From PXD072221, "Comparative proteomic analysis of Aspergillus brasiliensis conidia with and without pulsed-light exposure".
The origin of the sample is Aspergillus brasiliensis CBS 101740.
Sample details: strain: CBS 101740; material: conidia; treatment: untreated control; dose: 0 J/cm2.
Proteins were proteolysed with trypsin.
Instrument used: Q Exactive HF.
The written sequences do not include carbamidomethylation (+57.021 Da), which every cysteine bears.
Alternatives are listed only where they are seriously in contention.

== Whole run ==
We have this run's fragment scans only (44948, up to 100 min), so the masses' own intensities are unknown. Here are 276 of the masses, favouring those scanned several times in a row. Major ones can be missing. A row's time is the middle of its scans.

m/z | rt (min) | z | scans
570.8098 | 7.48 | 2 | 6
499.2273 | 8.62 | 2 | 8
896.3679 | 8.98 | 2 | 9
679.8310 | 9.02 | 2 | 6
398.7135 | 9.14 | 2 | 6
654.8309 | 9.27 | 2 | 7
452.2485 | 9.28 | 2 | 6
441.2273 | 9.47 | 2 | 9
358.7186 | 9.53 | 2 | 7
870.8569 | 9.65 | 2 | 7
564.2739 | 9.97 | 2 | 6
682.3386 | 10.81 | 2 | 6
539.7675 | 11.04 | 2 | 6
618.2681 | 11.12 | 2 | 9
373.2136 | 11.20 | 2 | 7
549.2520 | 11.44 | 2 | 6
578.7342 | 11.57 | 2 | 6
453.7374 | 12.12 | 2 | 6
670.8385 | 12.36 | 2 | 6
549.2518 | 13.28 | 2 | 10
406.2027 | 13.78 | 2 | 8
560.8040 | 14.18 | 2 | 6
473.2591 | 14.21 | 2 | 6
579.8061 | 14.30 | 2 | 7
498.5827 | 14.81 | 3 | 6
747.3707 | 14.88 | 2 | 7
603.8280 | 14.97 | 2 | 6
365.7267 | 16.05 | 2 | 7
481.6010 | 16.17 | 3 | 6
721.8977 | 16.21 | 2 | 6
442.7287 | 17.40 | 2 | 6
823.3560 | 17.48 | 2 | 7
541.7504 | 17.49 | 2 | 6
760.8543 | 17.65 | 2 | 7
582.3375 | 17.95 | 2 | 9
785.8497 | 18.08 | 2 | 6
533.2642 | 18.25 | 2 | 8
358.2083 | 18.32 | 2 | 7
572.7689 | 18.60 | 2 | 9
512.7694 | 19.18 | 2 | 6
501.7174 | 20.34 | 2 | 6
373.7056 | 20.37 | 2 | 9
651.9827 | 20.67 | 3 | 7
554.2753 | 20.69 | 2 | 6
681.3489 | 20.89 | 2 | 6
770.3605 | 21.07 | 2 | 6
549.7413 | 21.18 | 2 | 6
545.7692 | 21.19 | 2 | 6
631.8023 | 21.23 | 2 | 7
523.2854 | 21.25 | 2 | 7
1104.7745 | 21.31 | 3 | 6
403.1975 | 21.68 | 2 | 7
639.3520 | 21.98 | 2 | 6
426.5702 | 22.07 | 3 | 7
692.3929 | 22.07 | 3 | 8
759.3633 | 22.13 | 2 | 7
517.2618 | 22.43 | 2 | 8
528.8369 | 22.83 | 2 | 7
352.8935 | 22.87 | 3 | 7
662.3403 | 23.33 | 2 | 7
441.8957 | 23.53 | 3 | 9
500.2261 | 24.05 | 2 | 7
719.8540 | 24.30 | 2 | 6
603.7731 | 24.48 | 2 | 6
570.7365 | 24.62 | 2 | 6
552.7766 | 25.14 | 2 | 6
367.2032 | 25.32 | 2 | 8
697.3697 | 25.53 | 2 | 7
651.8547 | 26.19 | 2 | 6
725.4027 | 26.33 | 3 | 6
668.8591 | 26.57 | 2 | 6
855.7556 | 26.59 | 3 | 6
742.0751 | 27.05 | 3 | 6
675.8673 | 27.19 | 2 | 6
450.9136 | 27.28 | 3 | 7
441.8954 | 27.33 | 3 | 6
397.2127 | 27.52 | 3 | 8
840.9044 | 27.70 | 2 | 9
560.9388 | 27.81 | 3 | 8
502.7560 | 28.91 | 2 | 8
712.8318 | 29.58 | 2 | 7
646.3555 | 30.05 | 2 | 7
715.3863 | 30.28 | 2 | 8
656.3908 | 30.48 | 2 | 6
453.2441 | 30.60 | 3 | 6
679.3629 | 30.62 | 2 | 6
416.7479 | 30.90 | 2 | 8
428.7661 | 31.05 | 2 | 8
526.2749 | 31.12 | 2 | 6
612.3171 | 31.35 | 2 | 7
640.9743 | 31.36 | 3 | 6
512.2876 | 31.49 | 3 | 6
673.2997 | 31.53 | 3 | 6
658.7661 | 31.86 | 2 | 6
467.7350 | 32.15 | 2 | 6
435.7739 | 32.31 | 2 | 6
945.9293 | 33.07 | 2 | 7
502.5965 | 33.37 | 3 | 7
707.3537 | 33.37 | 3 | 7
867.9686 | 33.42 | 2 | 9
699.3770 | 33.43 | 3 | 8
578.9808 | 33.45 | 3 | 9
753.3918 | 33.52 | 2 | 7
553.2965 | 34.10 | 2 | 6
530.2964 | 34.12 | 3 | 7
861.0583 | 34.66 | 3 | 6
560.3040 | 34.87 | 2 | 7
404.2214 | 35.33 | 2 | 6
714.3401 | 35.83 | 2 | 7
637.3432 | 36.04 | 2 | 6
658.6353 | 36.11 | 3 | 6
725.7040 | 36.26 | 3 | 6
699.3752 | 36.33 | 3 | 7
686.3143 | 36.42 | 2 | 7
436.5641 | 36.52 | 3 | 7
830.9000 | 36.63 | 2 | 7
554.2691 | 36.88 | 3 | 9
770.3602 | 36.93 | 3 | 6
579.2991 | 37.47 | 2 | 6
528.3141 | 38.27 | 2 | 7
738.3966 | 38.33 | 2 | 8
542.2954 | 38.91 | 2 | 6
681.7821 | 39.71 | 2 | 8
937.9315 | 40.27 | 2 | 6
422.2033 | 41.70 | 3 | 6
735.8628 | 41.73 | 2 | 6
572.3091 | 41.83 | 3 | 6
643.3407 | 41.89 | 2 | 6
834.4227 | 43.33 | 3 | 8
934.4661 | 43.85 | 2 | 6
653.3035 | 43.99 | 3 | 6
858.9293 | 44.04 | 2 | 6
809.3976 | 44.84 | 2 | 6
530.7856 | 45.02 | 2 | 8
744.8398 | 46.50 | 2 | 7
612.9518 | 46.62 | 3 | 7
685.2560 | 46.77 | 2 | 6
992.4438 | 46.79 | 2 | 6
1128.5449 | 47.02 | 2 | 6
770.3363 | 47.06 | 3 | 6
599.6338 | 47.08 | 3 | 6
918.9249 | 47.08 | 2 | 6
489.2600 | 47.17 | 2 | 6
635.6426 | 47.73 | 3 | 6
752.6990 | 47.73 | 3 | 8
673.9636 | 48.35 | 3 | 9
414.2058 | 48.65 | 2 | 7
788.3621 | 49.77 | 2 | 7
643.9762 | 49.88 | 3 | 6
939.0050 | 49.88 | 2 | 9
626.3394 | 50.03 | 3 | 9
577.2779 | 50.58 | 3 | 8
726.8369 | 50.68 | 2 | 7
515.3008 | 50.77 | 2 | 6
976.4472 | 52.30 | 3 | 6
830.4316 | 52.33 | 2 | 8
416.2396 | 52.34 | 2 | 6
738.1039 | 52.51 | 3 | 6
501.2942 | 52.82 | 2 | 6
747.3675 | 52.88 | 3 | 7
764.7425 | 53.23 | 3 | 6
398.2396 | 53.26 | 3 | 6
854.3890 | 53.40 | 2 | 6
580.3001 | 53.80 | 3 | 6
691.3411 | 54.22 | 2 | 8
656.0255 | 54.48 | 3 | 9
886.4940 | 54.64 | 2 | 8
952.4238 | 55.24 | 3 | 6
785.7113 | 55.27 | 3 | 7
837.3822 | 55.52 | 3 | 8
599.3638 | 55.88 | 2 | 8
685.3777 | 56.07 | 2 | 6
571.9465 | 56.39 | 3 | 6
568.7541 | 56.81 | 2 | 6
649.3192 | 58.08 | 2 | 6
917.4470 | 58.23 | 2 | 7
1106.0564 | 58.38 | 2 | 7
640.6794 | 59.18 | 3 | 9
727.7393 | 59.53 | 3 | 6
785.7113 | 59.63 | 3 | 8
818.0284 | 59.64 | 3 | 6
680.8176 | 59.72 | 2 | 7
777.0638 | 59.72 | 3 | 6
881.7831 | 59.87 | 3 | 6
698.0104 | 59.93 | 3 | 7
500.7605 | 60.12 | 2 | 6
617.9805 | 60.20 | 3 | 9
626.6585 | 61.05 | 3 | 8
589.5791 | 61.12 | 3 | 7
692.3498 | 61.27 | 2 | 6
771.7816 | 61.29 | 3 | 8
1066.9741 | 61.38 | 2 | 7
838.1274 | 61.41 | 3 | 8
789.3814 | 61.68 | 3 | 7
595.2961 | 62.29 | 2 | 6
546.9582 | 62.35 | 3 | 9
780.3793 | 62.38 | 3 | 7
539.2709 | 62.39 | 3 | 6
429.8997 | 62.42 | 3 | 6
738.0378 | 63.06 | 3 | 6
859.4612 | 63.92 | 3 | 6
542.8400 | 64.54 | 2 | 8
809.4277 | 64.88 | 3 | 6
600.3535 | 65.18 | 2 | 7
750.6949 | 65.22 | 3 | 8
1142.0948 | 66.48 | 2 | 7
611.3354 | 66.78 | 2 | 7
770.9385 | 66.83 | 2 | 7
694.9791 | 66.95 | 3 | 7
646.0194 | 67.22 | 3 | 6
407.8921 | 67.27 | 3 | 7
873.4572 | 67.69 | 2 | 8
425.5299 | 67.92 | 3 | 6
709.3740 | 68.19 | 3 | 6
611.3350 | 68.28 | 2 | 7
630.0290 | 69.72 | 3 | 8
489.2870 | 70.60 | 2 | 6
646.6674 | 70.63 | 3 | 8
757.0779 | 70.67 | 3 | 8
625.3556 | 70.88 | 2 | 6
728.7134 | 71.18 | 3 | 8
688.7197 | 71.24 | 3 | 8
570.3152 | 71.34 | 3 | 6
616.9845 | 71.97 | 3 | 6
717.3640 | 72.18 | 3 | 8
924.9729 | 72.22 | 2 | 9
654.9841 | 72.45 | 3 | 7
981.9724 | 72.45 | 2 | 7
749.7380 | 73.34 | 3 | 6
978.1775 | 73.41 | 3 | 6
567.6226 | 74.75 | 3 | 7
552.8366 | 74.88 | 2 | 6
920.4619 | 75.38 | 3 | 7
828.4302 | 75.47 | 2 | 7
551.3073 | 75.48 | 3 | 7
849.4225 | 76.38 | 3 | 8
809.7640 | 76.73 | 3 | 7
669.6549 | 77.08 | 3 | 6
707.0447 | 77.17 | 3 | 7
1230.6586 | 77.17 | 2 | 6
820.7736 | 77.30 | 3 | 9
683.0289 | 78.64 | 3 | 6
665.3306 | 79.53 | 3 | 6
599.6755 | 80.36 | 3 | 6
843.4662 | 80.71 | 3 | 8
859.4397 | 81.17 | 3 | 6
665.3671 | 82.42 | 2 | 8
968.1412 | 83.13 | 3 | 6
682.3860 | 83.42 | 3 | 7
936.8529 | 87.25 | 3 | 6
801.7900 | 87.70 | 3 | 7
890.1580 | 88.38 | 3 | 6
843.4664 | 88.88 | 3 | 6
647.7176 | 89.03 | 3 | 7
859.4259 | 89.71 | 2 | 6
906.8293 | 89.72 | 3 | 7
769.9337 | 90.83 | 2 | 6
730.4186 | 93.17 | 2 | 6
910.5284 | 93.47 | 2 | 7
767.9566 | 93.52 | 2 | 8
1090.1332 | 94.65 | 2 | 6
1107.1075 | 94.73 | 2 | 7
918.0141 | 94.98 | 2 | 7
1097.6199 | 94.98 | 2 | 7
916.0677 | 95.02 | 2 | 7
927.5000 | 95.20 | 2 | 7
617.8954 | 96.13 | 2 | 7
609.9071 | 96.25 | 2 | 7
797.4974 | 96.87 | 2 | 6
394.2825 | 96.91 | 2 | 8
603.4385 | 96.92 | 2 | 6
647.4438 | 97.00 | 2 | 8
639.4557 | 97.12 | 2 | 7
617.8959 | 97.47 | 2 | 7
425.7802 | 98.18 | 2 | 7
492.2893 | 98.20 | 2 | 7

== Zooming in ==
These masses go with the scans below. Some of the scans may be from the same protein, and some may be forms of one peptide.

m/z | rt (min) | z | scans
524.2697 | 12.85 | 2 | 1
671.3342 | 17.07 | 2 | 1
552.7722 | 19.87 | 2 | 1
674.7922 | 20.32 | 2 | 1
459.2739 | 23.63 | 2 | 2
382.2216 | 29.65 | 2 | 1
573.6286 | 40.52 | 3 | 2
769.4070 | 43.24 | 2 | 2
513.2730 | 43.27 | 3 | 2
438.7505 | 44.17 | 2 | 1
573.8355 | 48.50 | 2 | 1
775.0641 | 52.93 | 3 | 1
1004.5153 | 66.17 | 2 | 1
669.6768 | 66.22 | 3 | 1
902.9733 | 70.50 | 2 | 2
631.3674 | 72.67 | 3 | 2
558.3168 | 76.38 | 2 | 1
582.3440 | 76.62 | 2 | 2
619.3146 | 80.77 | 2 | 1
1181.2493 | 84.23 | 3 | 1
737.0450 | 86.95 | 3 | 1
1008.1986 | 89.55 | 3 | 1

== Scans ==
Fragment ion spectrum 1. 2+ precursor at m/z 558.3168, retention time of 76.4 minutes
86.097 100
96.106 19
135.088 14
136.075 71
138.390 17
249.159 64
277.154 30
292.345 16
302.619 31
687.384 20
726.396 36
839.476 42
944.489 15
Fragment assignments:
- 726.396: y5+
- 839.476: y6+ +I
- 277.154: b2+ +LY
- 249.159: a2+
- 86.097: Imm-L/I
- 136.075: Imm-Y
Peptide matches: {"LYIYQLFR": 0.90}
Source protein: Protein kinase domain-containing protein (ASPBRDRAFT_198794, A0A1L9UC55)

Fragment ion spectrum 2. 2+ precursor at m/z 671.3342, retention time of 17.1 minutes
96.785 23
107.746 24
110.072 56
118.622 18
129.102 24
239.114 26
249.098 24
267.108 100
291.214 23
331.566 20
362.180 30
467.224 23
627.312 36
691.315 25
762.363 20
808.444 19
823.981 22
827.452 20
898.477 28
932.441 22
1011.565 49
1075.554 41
Fragment assignments:
- 691.315: y6+
- 1075.554: y10+
- 267.108: b2+ +HE
- 467.224: b4+ +LS
- 898.477: y9-CH4SO+
- 249.098: b2-H2O+
- 362.180: b3-H2O+
- 239.114: a2+
- 110.072: Imm-H
Peptide matches: {"HELSIAPAM(ox)NSR": 0.90}
Source protein: Protein kinase domain-containing protein (ASPBRDRAFT_198794, A0A1L9UC55)

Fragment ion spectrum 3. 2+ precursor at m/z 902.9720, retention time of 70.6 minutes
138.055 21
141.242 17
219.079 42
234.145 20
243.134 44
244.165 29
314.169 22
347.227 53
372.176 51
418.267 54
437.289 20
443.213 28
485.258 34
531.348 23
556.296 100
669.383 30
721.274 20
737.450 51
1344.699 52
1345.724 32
Fragment assignments: none
Peptide matches: no confident match

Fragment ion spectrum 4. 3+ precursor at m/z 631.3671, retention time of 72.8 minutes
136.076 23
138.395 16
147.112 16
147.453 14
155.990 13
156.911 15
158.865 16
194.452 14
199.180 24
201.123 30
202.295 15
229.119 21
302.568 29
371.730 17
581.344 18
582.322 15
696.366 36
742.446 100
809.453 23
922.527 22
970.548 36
Fragment assignments:
- 147.112: y1+ +K
- 742.446: y7+
- 371.730: y7++
- 970.548: y9+ +LD
- 229.119: b2+ +DI
- 582.322: b5+ +KPQ
- 696.366: b6+ +N
- 809.453: b7+ +L
- 922.527: b8+ +L
- 201.123: a2+
Peptide matches: {"DIKPQNLLLDPNTGILK": 0.90}
Source protein: Protein kinase domain-containing protein (ASPBRDRAFT_198794, A0A1L9UC55)

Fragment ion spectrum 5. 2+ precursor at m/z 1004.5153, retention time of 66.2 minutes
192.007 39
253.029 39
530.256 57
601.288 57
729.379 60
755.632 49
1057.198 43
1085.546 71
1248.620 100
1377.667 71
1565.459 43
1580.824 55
Fragment assignments:
- 530.256: y4+
- 601.288: y5+ +A
- 729.379: y6+ +K
- 1085.546: y10+
- 1248.620: y11+ +Y
- 1377.667: y12+ +E
Peptide matches: {"GLAQFLEYGAIDKAPEER via the M+1 peak": 0.90}
Source protein: Elongation factor Tu (ASPBRDRAFT_122169, A0A1L9UQ07)

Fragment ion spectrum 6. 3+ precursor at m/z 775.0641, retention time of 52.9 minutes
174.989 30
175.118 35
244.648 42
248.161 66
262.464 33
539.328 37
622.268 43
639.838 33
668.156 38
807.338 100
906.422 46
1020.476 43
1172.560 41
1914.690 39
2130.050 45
Fragment assignments:
- 248.161: y2+ +TK
- 622.268: y6+
- 807.338: y8+ +NA
- 906.422: y9+ +V
- 1020.476: y10+ +N
- 1172.560: y12-H2O+
Peptide matches: {"NKLYLDSQGLGLNVNAGSDDTK via the M+1 peak": 0.55, "none of these": 0.45}
Source protein: Prohibitin (ASPBRDRAFT_47879, A0A1L9U6N9), if the peptide is right

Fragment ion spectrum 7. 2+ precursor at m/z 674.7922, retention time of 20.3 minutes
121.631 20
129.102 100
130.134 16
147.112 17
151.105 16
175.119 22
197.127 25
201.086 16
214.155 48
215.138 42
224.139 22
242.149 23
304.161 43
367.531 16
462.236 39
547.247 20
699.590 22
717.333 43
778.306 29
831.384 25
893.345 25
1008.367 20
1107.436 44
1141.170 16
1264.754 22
Fragment assignments:
- 175.119: y1+ +R
- 304.161: y2+ +E
- 547.247: y5+ +AGD
- 778.306: y7+ +CA
- 893.345: y8+ +D
- 1008.367: y9+ +D
- 1107.436: y10+ +V
- 242.149: b2+ +QL
- 224.139: b2-H2O+
- 214.155: a2+
Peptide matches: {"QLVDDCAAGDER": 0.99}
Source protein: J domain-containing protein (ASPBRDRAFT_36090, A0A1L9UZ19)

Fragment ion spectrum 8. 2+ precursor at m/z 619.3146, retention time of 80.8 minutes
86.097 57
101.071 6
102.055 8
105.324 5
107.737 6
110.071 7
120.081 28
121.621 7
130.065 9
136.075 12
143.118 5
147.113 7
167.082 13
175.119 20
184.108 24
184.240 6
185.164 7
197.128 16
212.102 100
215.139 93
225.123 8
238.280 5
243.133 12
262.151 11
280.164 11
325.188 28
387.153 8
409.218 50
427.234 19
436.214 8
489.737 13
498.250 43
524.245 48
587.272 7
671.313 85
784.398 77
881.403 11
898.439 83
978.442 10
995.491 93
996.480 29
Fragment assignments:
- 175.119: y1+ +R
- 262.151: y2+ +S
- 409.218: y3+ +F
- 524.245: y4+ +D
- 671.313: y5+ +F
- 784.398: y6+ +L
- 898.439: y7+ +N
- 995.491: y8+ +P
- 498.250: y8++
- 243.133: b2+ +EL
- 489.737: y8-NH3++
- 225.123: b2-H2O+
- 436.214: b4-H2O+
- 102.055: a1+
- 215.139: a2+
- 184.108: internal PN-CO
- 212.102: internal PN
- 325.188: internal LPN
- 86.097: Imm-L/I
- 120.081: Imm-F
Peptide matches: {"ELPNLFDFSR": 0.99}
Source protein: Protein kinase domain-containing protein (ASPBRDRAFT_198794, A0A1L9UC55)

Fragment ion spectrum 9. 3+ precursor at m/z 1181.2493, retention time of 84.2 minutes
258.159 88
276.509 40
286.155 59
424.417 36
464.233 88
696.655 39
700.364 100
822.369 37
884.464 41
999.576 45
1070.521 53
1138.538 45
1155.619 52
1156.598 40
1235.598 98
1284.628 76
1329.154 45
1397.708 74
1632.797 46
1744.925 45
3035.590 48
Fragment assignments: none
Peptide matches: unassigned

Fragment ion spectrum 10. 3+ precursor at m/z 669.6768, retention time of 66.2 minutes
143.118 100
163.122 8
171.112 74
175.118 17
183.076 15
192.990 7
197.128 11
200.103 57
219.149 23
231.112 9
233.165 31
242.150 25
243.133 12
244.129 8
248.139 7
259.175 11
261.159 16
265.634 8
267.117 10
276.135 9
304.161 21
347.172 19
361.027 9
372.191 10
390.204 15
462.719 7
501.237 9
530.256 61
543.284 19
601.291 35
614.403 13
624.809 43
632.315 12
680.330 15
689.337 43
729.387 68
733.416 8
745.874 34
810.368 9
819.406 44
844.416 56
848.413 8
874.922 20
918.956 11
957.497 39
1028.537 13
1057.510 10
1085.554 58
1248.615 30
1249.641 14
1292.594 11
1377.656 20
Fragment assignments:
- 175.118: y1+ +R
- 304.161: y2+ +E
- 530.256: y4+ +PE
- 265.634: y4++
- 601.291: y5+ +A
- 729.387: y6+ +K
- 844.416: y7+ +D
- 957.497: y8+ +I
- 1028.537: y9+ +A
- 1085.554: y10+ +G
- 543.284: y10++
- 1248.615: y11+ +Y
- 624.809: y11++
- 1377.656: y12+ +E
- 689.337: y12++
- 745.874: y13++ +L
- 819.406: y14++ +F
- 918.956: y16++ +AQ
- 171.112: b2+ +GL
- 242.150: b3+ +A
- 680.330: y12-H2O++
- 874.922: y15-NH3++
- 143.118: a2+
- 200.103: internal AQ
- 233.165: internal FL-CO
- 243.133: internal LE
- 244.129: internal DK
- 248.139: internal QF-CO
- 261.159: internal FL
- 276.135: internal QF
- 347.172: internal AQF
- 372.191: internal FLE-H2O
- 390.204: internal FLE
Peptide matches: {"GLAQFLEYGAIDKAPEER": 0.99}
Source protein: Elongation factor Tu (ASPBRDRAFT_122169, A0A1L9UQ07)

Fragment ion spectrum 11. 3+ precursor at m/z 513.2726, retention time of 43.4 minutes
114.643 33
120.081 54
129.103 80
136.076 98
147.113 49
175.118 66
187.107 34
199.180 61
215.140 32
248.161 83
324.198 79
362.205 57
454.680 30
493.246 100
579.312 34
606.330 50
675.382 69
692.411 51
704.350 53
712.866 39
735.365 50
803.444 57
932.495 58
Fragment assignments:
- 147.113: y1+ +K
- 248.161: y2+ +T
- 362.205: y3+ +N
- 493.246: y4+ +M
- 606.330: y5+ +L
- 712.866: y11++
- 675.382: b5+
- 803.444: b6+ +Q
- 932.495: b7+ +E
- 129.103: y1-H2O+
- 704.350: y11-NH3++
- 199.180: a2+
- 136.076: Imm-Y
Peptide matches: {"LLREYQELMNTK": 0.99}
Source protein: Keratin, type II cytoskeletal 5 (KRT5, P13647, Homo sapiens) (or a close relative), a common contaminant

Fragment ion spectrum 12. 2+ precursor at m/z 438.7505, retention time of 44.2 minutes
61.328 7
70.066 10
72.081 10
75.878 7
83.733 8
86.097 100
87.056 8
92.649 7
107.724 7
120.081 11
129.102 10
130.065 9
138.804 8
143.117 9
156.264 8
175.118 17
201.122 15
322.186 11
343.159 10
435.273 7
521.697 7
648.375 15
Fragment assignments:
- 175.118: y1+ +R
- 322.186: y2+ +F
- 435.273: y3+ +I
- 648.375: y5+ +NV
- 343.159: b3+ +LDN
- 201.122: a2+
- 72.081: Imm-V
- 86.097: Imm-L/I
- 87.056: Imm-N
- 120.081: Imm-F
Peptide matches: {"LDNVIFR": 0.98}
Source protein: TIP41-like protein (ASPBRDRAFT_135849, A0A1L9U769)

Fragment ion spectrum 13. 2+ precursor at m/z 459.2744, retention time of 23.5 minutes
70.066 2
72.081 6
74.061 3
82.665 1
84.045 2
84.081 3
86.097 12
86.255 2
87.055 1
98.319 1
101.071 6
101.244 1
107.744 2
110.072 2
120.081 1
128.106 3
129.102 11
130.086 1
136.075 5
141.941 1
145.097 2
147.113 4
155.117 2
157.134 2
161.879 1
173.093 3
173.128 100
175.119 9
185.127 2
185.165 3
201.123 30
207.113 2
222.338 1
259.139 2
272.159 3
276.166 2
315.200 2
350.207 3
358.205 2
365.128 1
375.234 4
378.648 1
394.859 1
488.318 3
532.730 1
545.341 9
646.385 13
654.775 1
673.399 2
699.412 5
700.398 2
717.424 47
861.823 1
Fragment assignments:
- 175.119: y1+ +R
- 276.166: y2+ +T
- 375.234: y3+ +V
- 488.318: y4+ +L
- 545.341: y5+ +G
- 646.385: y6+ +T
- 717.424: y7+ +A
- 201.123: b2+ +TV
- 272.159: b3+ +A
- 259.139: y2-NH3+
- 358.205: y3-NH3+
- 699.412: y7-H2O+
- 700.398: y7-NH3+
- 350.207: y7-H2O++
- 74.061: a1+
- 173.128: a2+
- 145.097: internal AT-CO
- 173.093: internal AT
- 72.081: Imm-V
- 86.097: Imm-L/I
Peptide matches: {"TVATGLVTR": 0.99}
Source protein: Elongation factor Tu (ASPBRDRAFT_122169, A0A1L9UQ07)

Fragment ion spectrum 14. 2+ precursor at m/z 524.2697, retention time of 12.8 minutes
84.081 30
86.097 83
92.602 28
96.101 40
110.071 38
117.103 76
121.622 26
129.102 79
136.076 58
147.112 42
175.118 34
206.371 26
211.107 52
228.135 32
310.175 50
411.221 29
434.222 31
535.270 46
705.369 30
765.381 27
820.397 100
Fragment assignments:
- 147.112: y1+ +K
- 434.222: y4+ +GET
- 535.270: y5+ +T
- 705.369: y7+ +GL
- 820.397: y8+ +D
- 228.135: b2+ +VQ
- 129.102: y1-H2O+
- 211.107: b2-NH3+
- 84.081: Imm-K-NH3
- 86.097: Imm-L/I
Peptide matches: {"VQDGLTGETK": 0.99}
Source protein: Protein kinase domain-containing protein (ASPBRDRAFT_198794, A0A1L9UC55)

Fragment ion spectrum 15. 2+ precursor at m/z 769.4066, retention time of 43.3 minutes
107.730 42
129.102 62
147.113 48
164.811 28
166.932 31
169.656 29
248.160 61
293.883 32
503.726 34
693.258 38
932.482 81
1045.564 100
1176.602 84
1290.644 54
Same neutral mass as scan 11, at another charge and at about the same time. The peaks in common include scan 11's b7+, y1+ and y2+.
Fragment assignments:
- 147.113: y1+ +K
- 248.160: y2+ +T
- 932.482: b7+
- 1045.564: b8+ +L
- 1176.602: b9+ +M
- 1290.644: b10+ +N
- 129.102: y1-H2O+
Peptide matches: {"LLREYQELMNTK": 0.90}
Source protein: Keratin, type II cytoskeletal 5 (KRT5, P13647, Homo sapiens) (or a close relative), a common contaminant

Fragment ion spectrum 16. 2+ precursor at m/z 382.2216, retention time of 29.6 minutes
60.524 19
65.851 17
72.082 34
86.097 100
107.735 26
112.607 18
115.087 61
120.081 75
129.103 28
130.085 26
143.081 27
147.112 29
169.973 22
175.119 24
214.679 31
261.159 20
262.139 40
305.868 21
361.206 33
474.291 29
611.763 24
Fragment assignments:
- 147.112: y1+ +K
- 262.139: y2+ +D
- 361.206: y3+ +V
- 474.291: y4+ +L
- 143.081: b2+ +AA
- 129.103: y1-H2O+
- 130.085: y1-NH3+
- 115.087: a2+
- 261.159: internal FL
- 72.082: Imm-V
- 86.097: Imm-L/I
- 120.081: Imm-F
Peptide matches: {"AAFLVDK": 0.99}
Source protein: Prohibitin (ASPBRDRAFT_47879, A0A1L9U6N9)

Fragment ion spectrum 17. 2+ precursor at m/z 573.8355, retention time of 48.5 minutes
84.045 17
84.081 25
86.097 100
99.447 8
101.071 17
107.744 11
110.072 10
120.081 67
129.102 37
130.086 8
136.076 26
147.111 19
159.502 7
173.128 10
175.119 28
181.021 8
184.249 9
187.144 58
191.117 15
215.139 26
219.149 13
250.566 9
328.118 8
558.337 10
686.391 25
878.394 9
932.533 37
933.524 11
Fragment assignments:
- 175.119: y1+ +R
- 558.337: y5+
- 686.391: y6+ +Q
- 932.533: y8+ +FV
- 215.139: b2+ +TI
- 187.144: a2+
- 84.045: Imm-Q-NH3
- 86.097: Imm-L/I
- 101.071: Imm-Q
- 120.081: Imm-F
Peptide matches: {"TIFVQQLAAR": 0.90}
Source protein: RRM domain-containing protein (ASPBRDRAFT_27243, A0A1L9UR86)

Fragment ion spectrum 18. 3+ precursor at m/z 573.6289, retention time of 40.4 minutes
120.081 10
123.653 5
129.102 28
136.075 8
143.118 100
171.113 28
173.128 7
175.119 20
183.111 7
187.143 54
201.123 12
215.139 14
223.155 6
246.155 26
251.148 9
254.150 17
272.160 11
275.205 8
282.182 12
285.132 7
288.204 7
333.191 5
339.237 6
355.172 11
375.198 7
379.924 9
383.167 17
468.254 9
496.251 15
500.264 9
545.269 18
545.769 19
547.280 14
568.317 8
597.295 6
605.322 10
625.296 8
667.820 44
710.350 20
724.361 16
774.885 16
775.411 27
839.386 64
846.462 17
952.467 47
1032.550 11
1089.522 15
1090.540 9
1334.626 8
Fragment assignments:
- 175.119: y1+ +R
- 246.155: y2+ +A
- 375.198: y3+ +E
- 547.280: y5+ +AT
- 710.350: y6+ +Y
- 839.386: y7+ +E
- 952.467: y8+ +I
- 1089.522: y9+ +H
- 545.269: y9++
- 1334.626: y12+ +SSA
- 667.820: y12++
- 724.361: y13++ +I
- 774.885: y14++ +T
- 171.113: b2+ +GI
- 272.160: b3+ +T
- 254.150: b3-H2O+
- 143.118: a2+
- 173.128: internal IS-CO
- 183.111: internal IS-H2O
- 187.143: internal IT-CO
- 201.123: internal IS
- 215.139: internal IT
- 223.155: internal HI-CO
- 251.148: internal HI
- 383.167: internal SSAH
- 136.075: Imm-Y
- 545.769: y9++ isotope
Peptide matches: {"GITISSAHIEYATEAR": 0.99}
Source protein: Elongation factor Tu (ASPBRDRAFT_122169, A0A1L9UQ07)

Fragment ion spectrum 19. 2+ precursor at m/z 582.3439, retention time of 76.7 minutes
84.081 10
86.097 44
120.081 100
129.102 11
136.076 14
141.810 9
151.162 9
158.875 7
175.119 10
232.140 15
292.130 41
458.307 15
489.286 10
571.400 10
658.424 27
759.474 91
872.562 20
Fragment assignments:
- 175.119: y1+ +R
- 232.140: y2+ +G
- 458.307: y4+ +II
- 571.400: y5+ +L
- 658.424: y6+ +S
- 759.474: y7+ +T
- 872.562: y8+ +I
- 292.130: b3+ +SGF
- 86.097: Imm-L/I
- 120.081: Imm-F
Peptide matches: {"SGFITSLIIGR": 0.99}
Source protein: Very long-chain fatty acid transport protein (ASPBRDRAFT_124474, A0A1L9UMP3)

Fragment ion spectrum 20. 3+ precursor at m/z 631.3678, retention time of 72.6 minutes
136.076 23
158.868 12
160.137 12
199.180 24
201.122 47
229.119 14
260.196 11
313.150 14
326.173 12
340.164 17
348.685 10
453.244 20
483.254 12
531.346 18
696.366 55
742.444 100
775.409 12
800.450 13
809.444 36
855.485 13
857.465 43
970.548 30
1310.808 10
Same precursor as scan 4 and at about the same time. Recurring here: that scan's b2+, b6+, b7+, y7+ and y9+.
Fragment assignments:
- 260.196: y2+ +LK
- 531.346: y5+ +TGI
- 742.444: y7+ +PN
- 857.465: y8+ +D
- 970.548: y9+ +L
- 229.119: b2+ +DI
- 696.366: b6+
- 348.685: b6++
- 809.444: b7+ +L
- 201.122: a2+
- 313.150: internal PNT
- 453.244: internal PQNL
- 483.254: internal PNTGI
Peptide matches: {"DIKPQNLLLDPNTGILK": 0.99}
Source protein: Protein kinase domain-containing protein (ASPBRDRAFT_198794, A0A1L9UC55)

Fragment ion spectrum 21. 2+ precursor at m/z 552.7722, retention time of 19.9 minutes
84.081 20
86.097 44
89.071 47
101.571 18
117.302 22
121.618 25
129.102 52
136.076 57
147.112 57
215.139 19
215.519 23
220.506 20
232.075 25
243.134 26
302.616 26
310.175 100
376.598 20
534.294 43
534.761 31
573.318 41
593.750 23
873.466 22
Fragment assignments:
- 147.112: y1+ +K
- 573.318: y5+
- 873.466: y8+ +SVN
- 232.075: b2+ +AC
- 129.102: y1-H2O+
- 84.081: Imm-K-NH3
- 86.097: Imm-L/I
Peptide matches: {"ACSVNPIDTK": 0.90}
Source protein: Enoyl reductase (ER) domain-containing protein (ASPBRDRAFT_131142, A0A1L9UDJ8)

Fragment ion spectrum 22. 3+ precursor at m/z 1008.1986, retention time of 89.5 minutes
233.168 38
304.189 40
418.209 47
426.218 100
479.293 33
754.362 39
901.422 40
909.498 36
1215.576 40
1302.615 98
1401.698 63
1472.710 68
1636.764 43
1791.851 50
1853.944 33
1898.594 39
Fragment assignments:
- 426.218: y4+
- 754.362: y7+ +NVD
- 901.422: y8+ +F
- 1215.576: y11+ +NSL
- 1302.615: y12+ +S
- 1401.698: y13+ +V
- 1472.710: y14+ +A
- 1791.851: y17+ +GVY
Peptide matches: {"AGM(ox)GLATLLLTGLGVYAVSNSLFNVDGGHR via the M+3 peak": 0.90}
Source protein: Prohibitin (ASPBRDRAFT_47879, A0A1L9U6N9)

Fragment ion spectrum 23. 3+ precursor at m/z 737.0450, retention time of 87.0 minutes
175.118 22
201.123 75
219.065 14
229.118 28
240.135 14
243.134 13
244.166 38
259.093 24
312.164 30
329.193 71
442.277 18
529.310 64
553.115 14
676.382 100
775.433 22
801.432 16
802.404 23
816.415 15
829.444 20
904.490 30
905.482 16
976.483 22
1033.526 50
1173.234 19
Fragment assignments:
- 175.118: y1+ +R
- 329.193: y3+ +PG
- 442.277: y4+ +I
- 529.310: y5+ +S
- 676.382: y6+ +F
- 775.433: y7+ +V
- 904.490: y8+ +E
- 1033.526: y9+ +E
- 229.118: b2+ +DL
- 829.444: b7+
- 976.483: b8+ +M(ox)
- 312.164: y3-NH3+
- 201.123: a2+
- 243.134: internal IE
- 259.093: internal EE
Peptide matches: {"DLDKPFLM(ox)SIEEVFSIPGR": 0.99}
Source protein: Elongation factor Tu (ASPBRDRAFT_122169, A0A1L9UQ07)

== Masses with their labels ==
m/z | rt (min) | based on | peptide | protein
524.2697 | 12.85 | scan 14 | VQDGLTGETK | Protein kinase domain-containing protein (A0A1L9UC55)
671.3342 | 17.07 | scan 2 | HELSIAPAM(ox)NSR | Protein kinase domain-containing protein (A0A1L9UC55)
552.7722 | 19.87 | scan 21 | ACSVNPIDTK | Enoyl reductase (ER) domain-containing protein (A0A1L9UDJ8)
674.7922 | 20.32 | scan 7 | QLVDDCAAGDER | J domain-containing protein (A0A1L9UZ19)
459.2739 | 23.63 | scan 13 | TVATGLVTR | Elongation factor Tu (A0A1L9UQ07)
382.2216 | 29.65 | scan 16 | AAFLVDK | Prohibitin (A0A1L9U6N9)
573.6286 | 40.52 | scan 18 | GITISSAHIEYATEAR | Elongation factor Tu (A0A1L9UQ07)
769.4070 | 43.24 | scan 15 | LLREYQELMNTK | KRT5 of Homo sapiens (or a close relative), a contaminant
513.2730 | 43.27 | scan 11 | LLREYQELMNTK | KRT5 of Homo sapiens (or a close relative), a contaminant
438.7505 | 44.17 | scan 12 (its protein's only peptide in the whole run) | LDNVIFR | TIP41-like protein (A0A1L9U769) (rests on one peptide)
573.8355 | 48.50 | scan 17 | TIFVQQLAAR | RRM domain-containing protein (A0A1L9UR86)
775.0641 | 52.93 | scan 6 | NKLYLDSQGLGLNVNAGSDDTK via the M+1 peak (uncertain) | Prohibitin (A0A1L9U6N9), if the peptide is right
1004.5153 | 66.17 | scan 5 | GLAQFLEYGAIDKAPEER via the M+1 peak | Elongation factor Tu (A0A1L9UQ07)
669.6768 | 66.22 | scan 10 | GLAQFLEYGAIDKAPEER | Elongation factor Tu (A0A1L9UQ07)
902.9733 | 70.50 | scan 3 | unassigned | -
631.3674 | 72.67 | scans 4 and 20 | DIKPQNLLLDPNTGILK | Protein kinase domain-containing protein (A0A1L9UC55)
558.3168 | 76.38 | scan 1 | LYIYQLFR | Protein kinase domain-containing protein (A0A1L9UC55)
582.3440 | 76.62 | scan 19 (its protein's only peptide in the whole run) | SGFITSLIIGR | Very long-chain fatty acid transport protein (A0A1L9UMP3) (rests on one peptide)
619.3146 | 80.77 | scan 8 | ELPNLFDFSR | Protein kinase domain-containing protein (A0A1L9UC55)
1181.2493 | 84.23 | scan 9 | unassigned | -
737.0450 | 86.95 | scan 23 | DLDKPFLM(ox)SIEEVFSIPGR | Elongation factor Tu (A0A1L9UQ07)
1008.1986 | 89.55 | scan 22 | AGM(ox)GLATLLLTGLGVYAVSNSLFNVDGGHR via the M+3 peak | Prohibitin (A0A1L9U6N9)

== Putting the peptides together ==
- Scans 1, 2, 4, 8, 14 and 20: 5 peptides of Protein kinase domain-containing protein (ASPBRDRAFT_198794, A0A1L9UC55). These scans cover residues 22-31, 139-146, 160-176 and 340-361 of its 394 residues.
- Scans 5, 10, 13, 18 and 23: 4 peptides of Elongation factor Tu (ASPBRDRAFT_122169, A0A1L9UQ07). These scans cover residues 80-97, 100-115, 248-266 and 428-436 of its 439 residues.
- Scans 16 and 22: 2 peptides of Prohibitin (ASPBRDRAFT_47879, A0A1L9U6N9). These scans cover residues 34-63 and 224-230 of its 306 residues. Scan 6 may belong here too.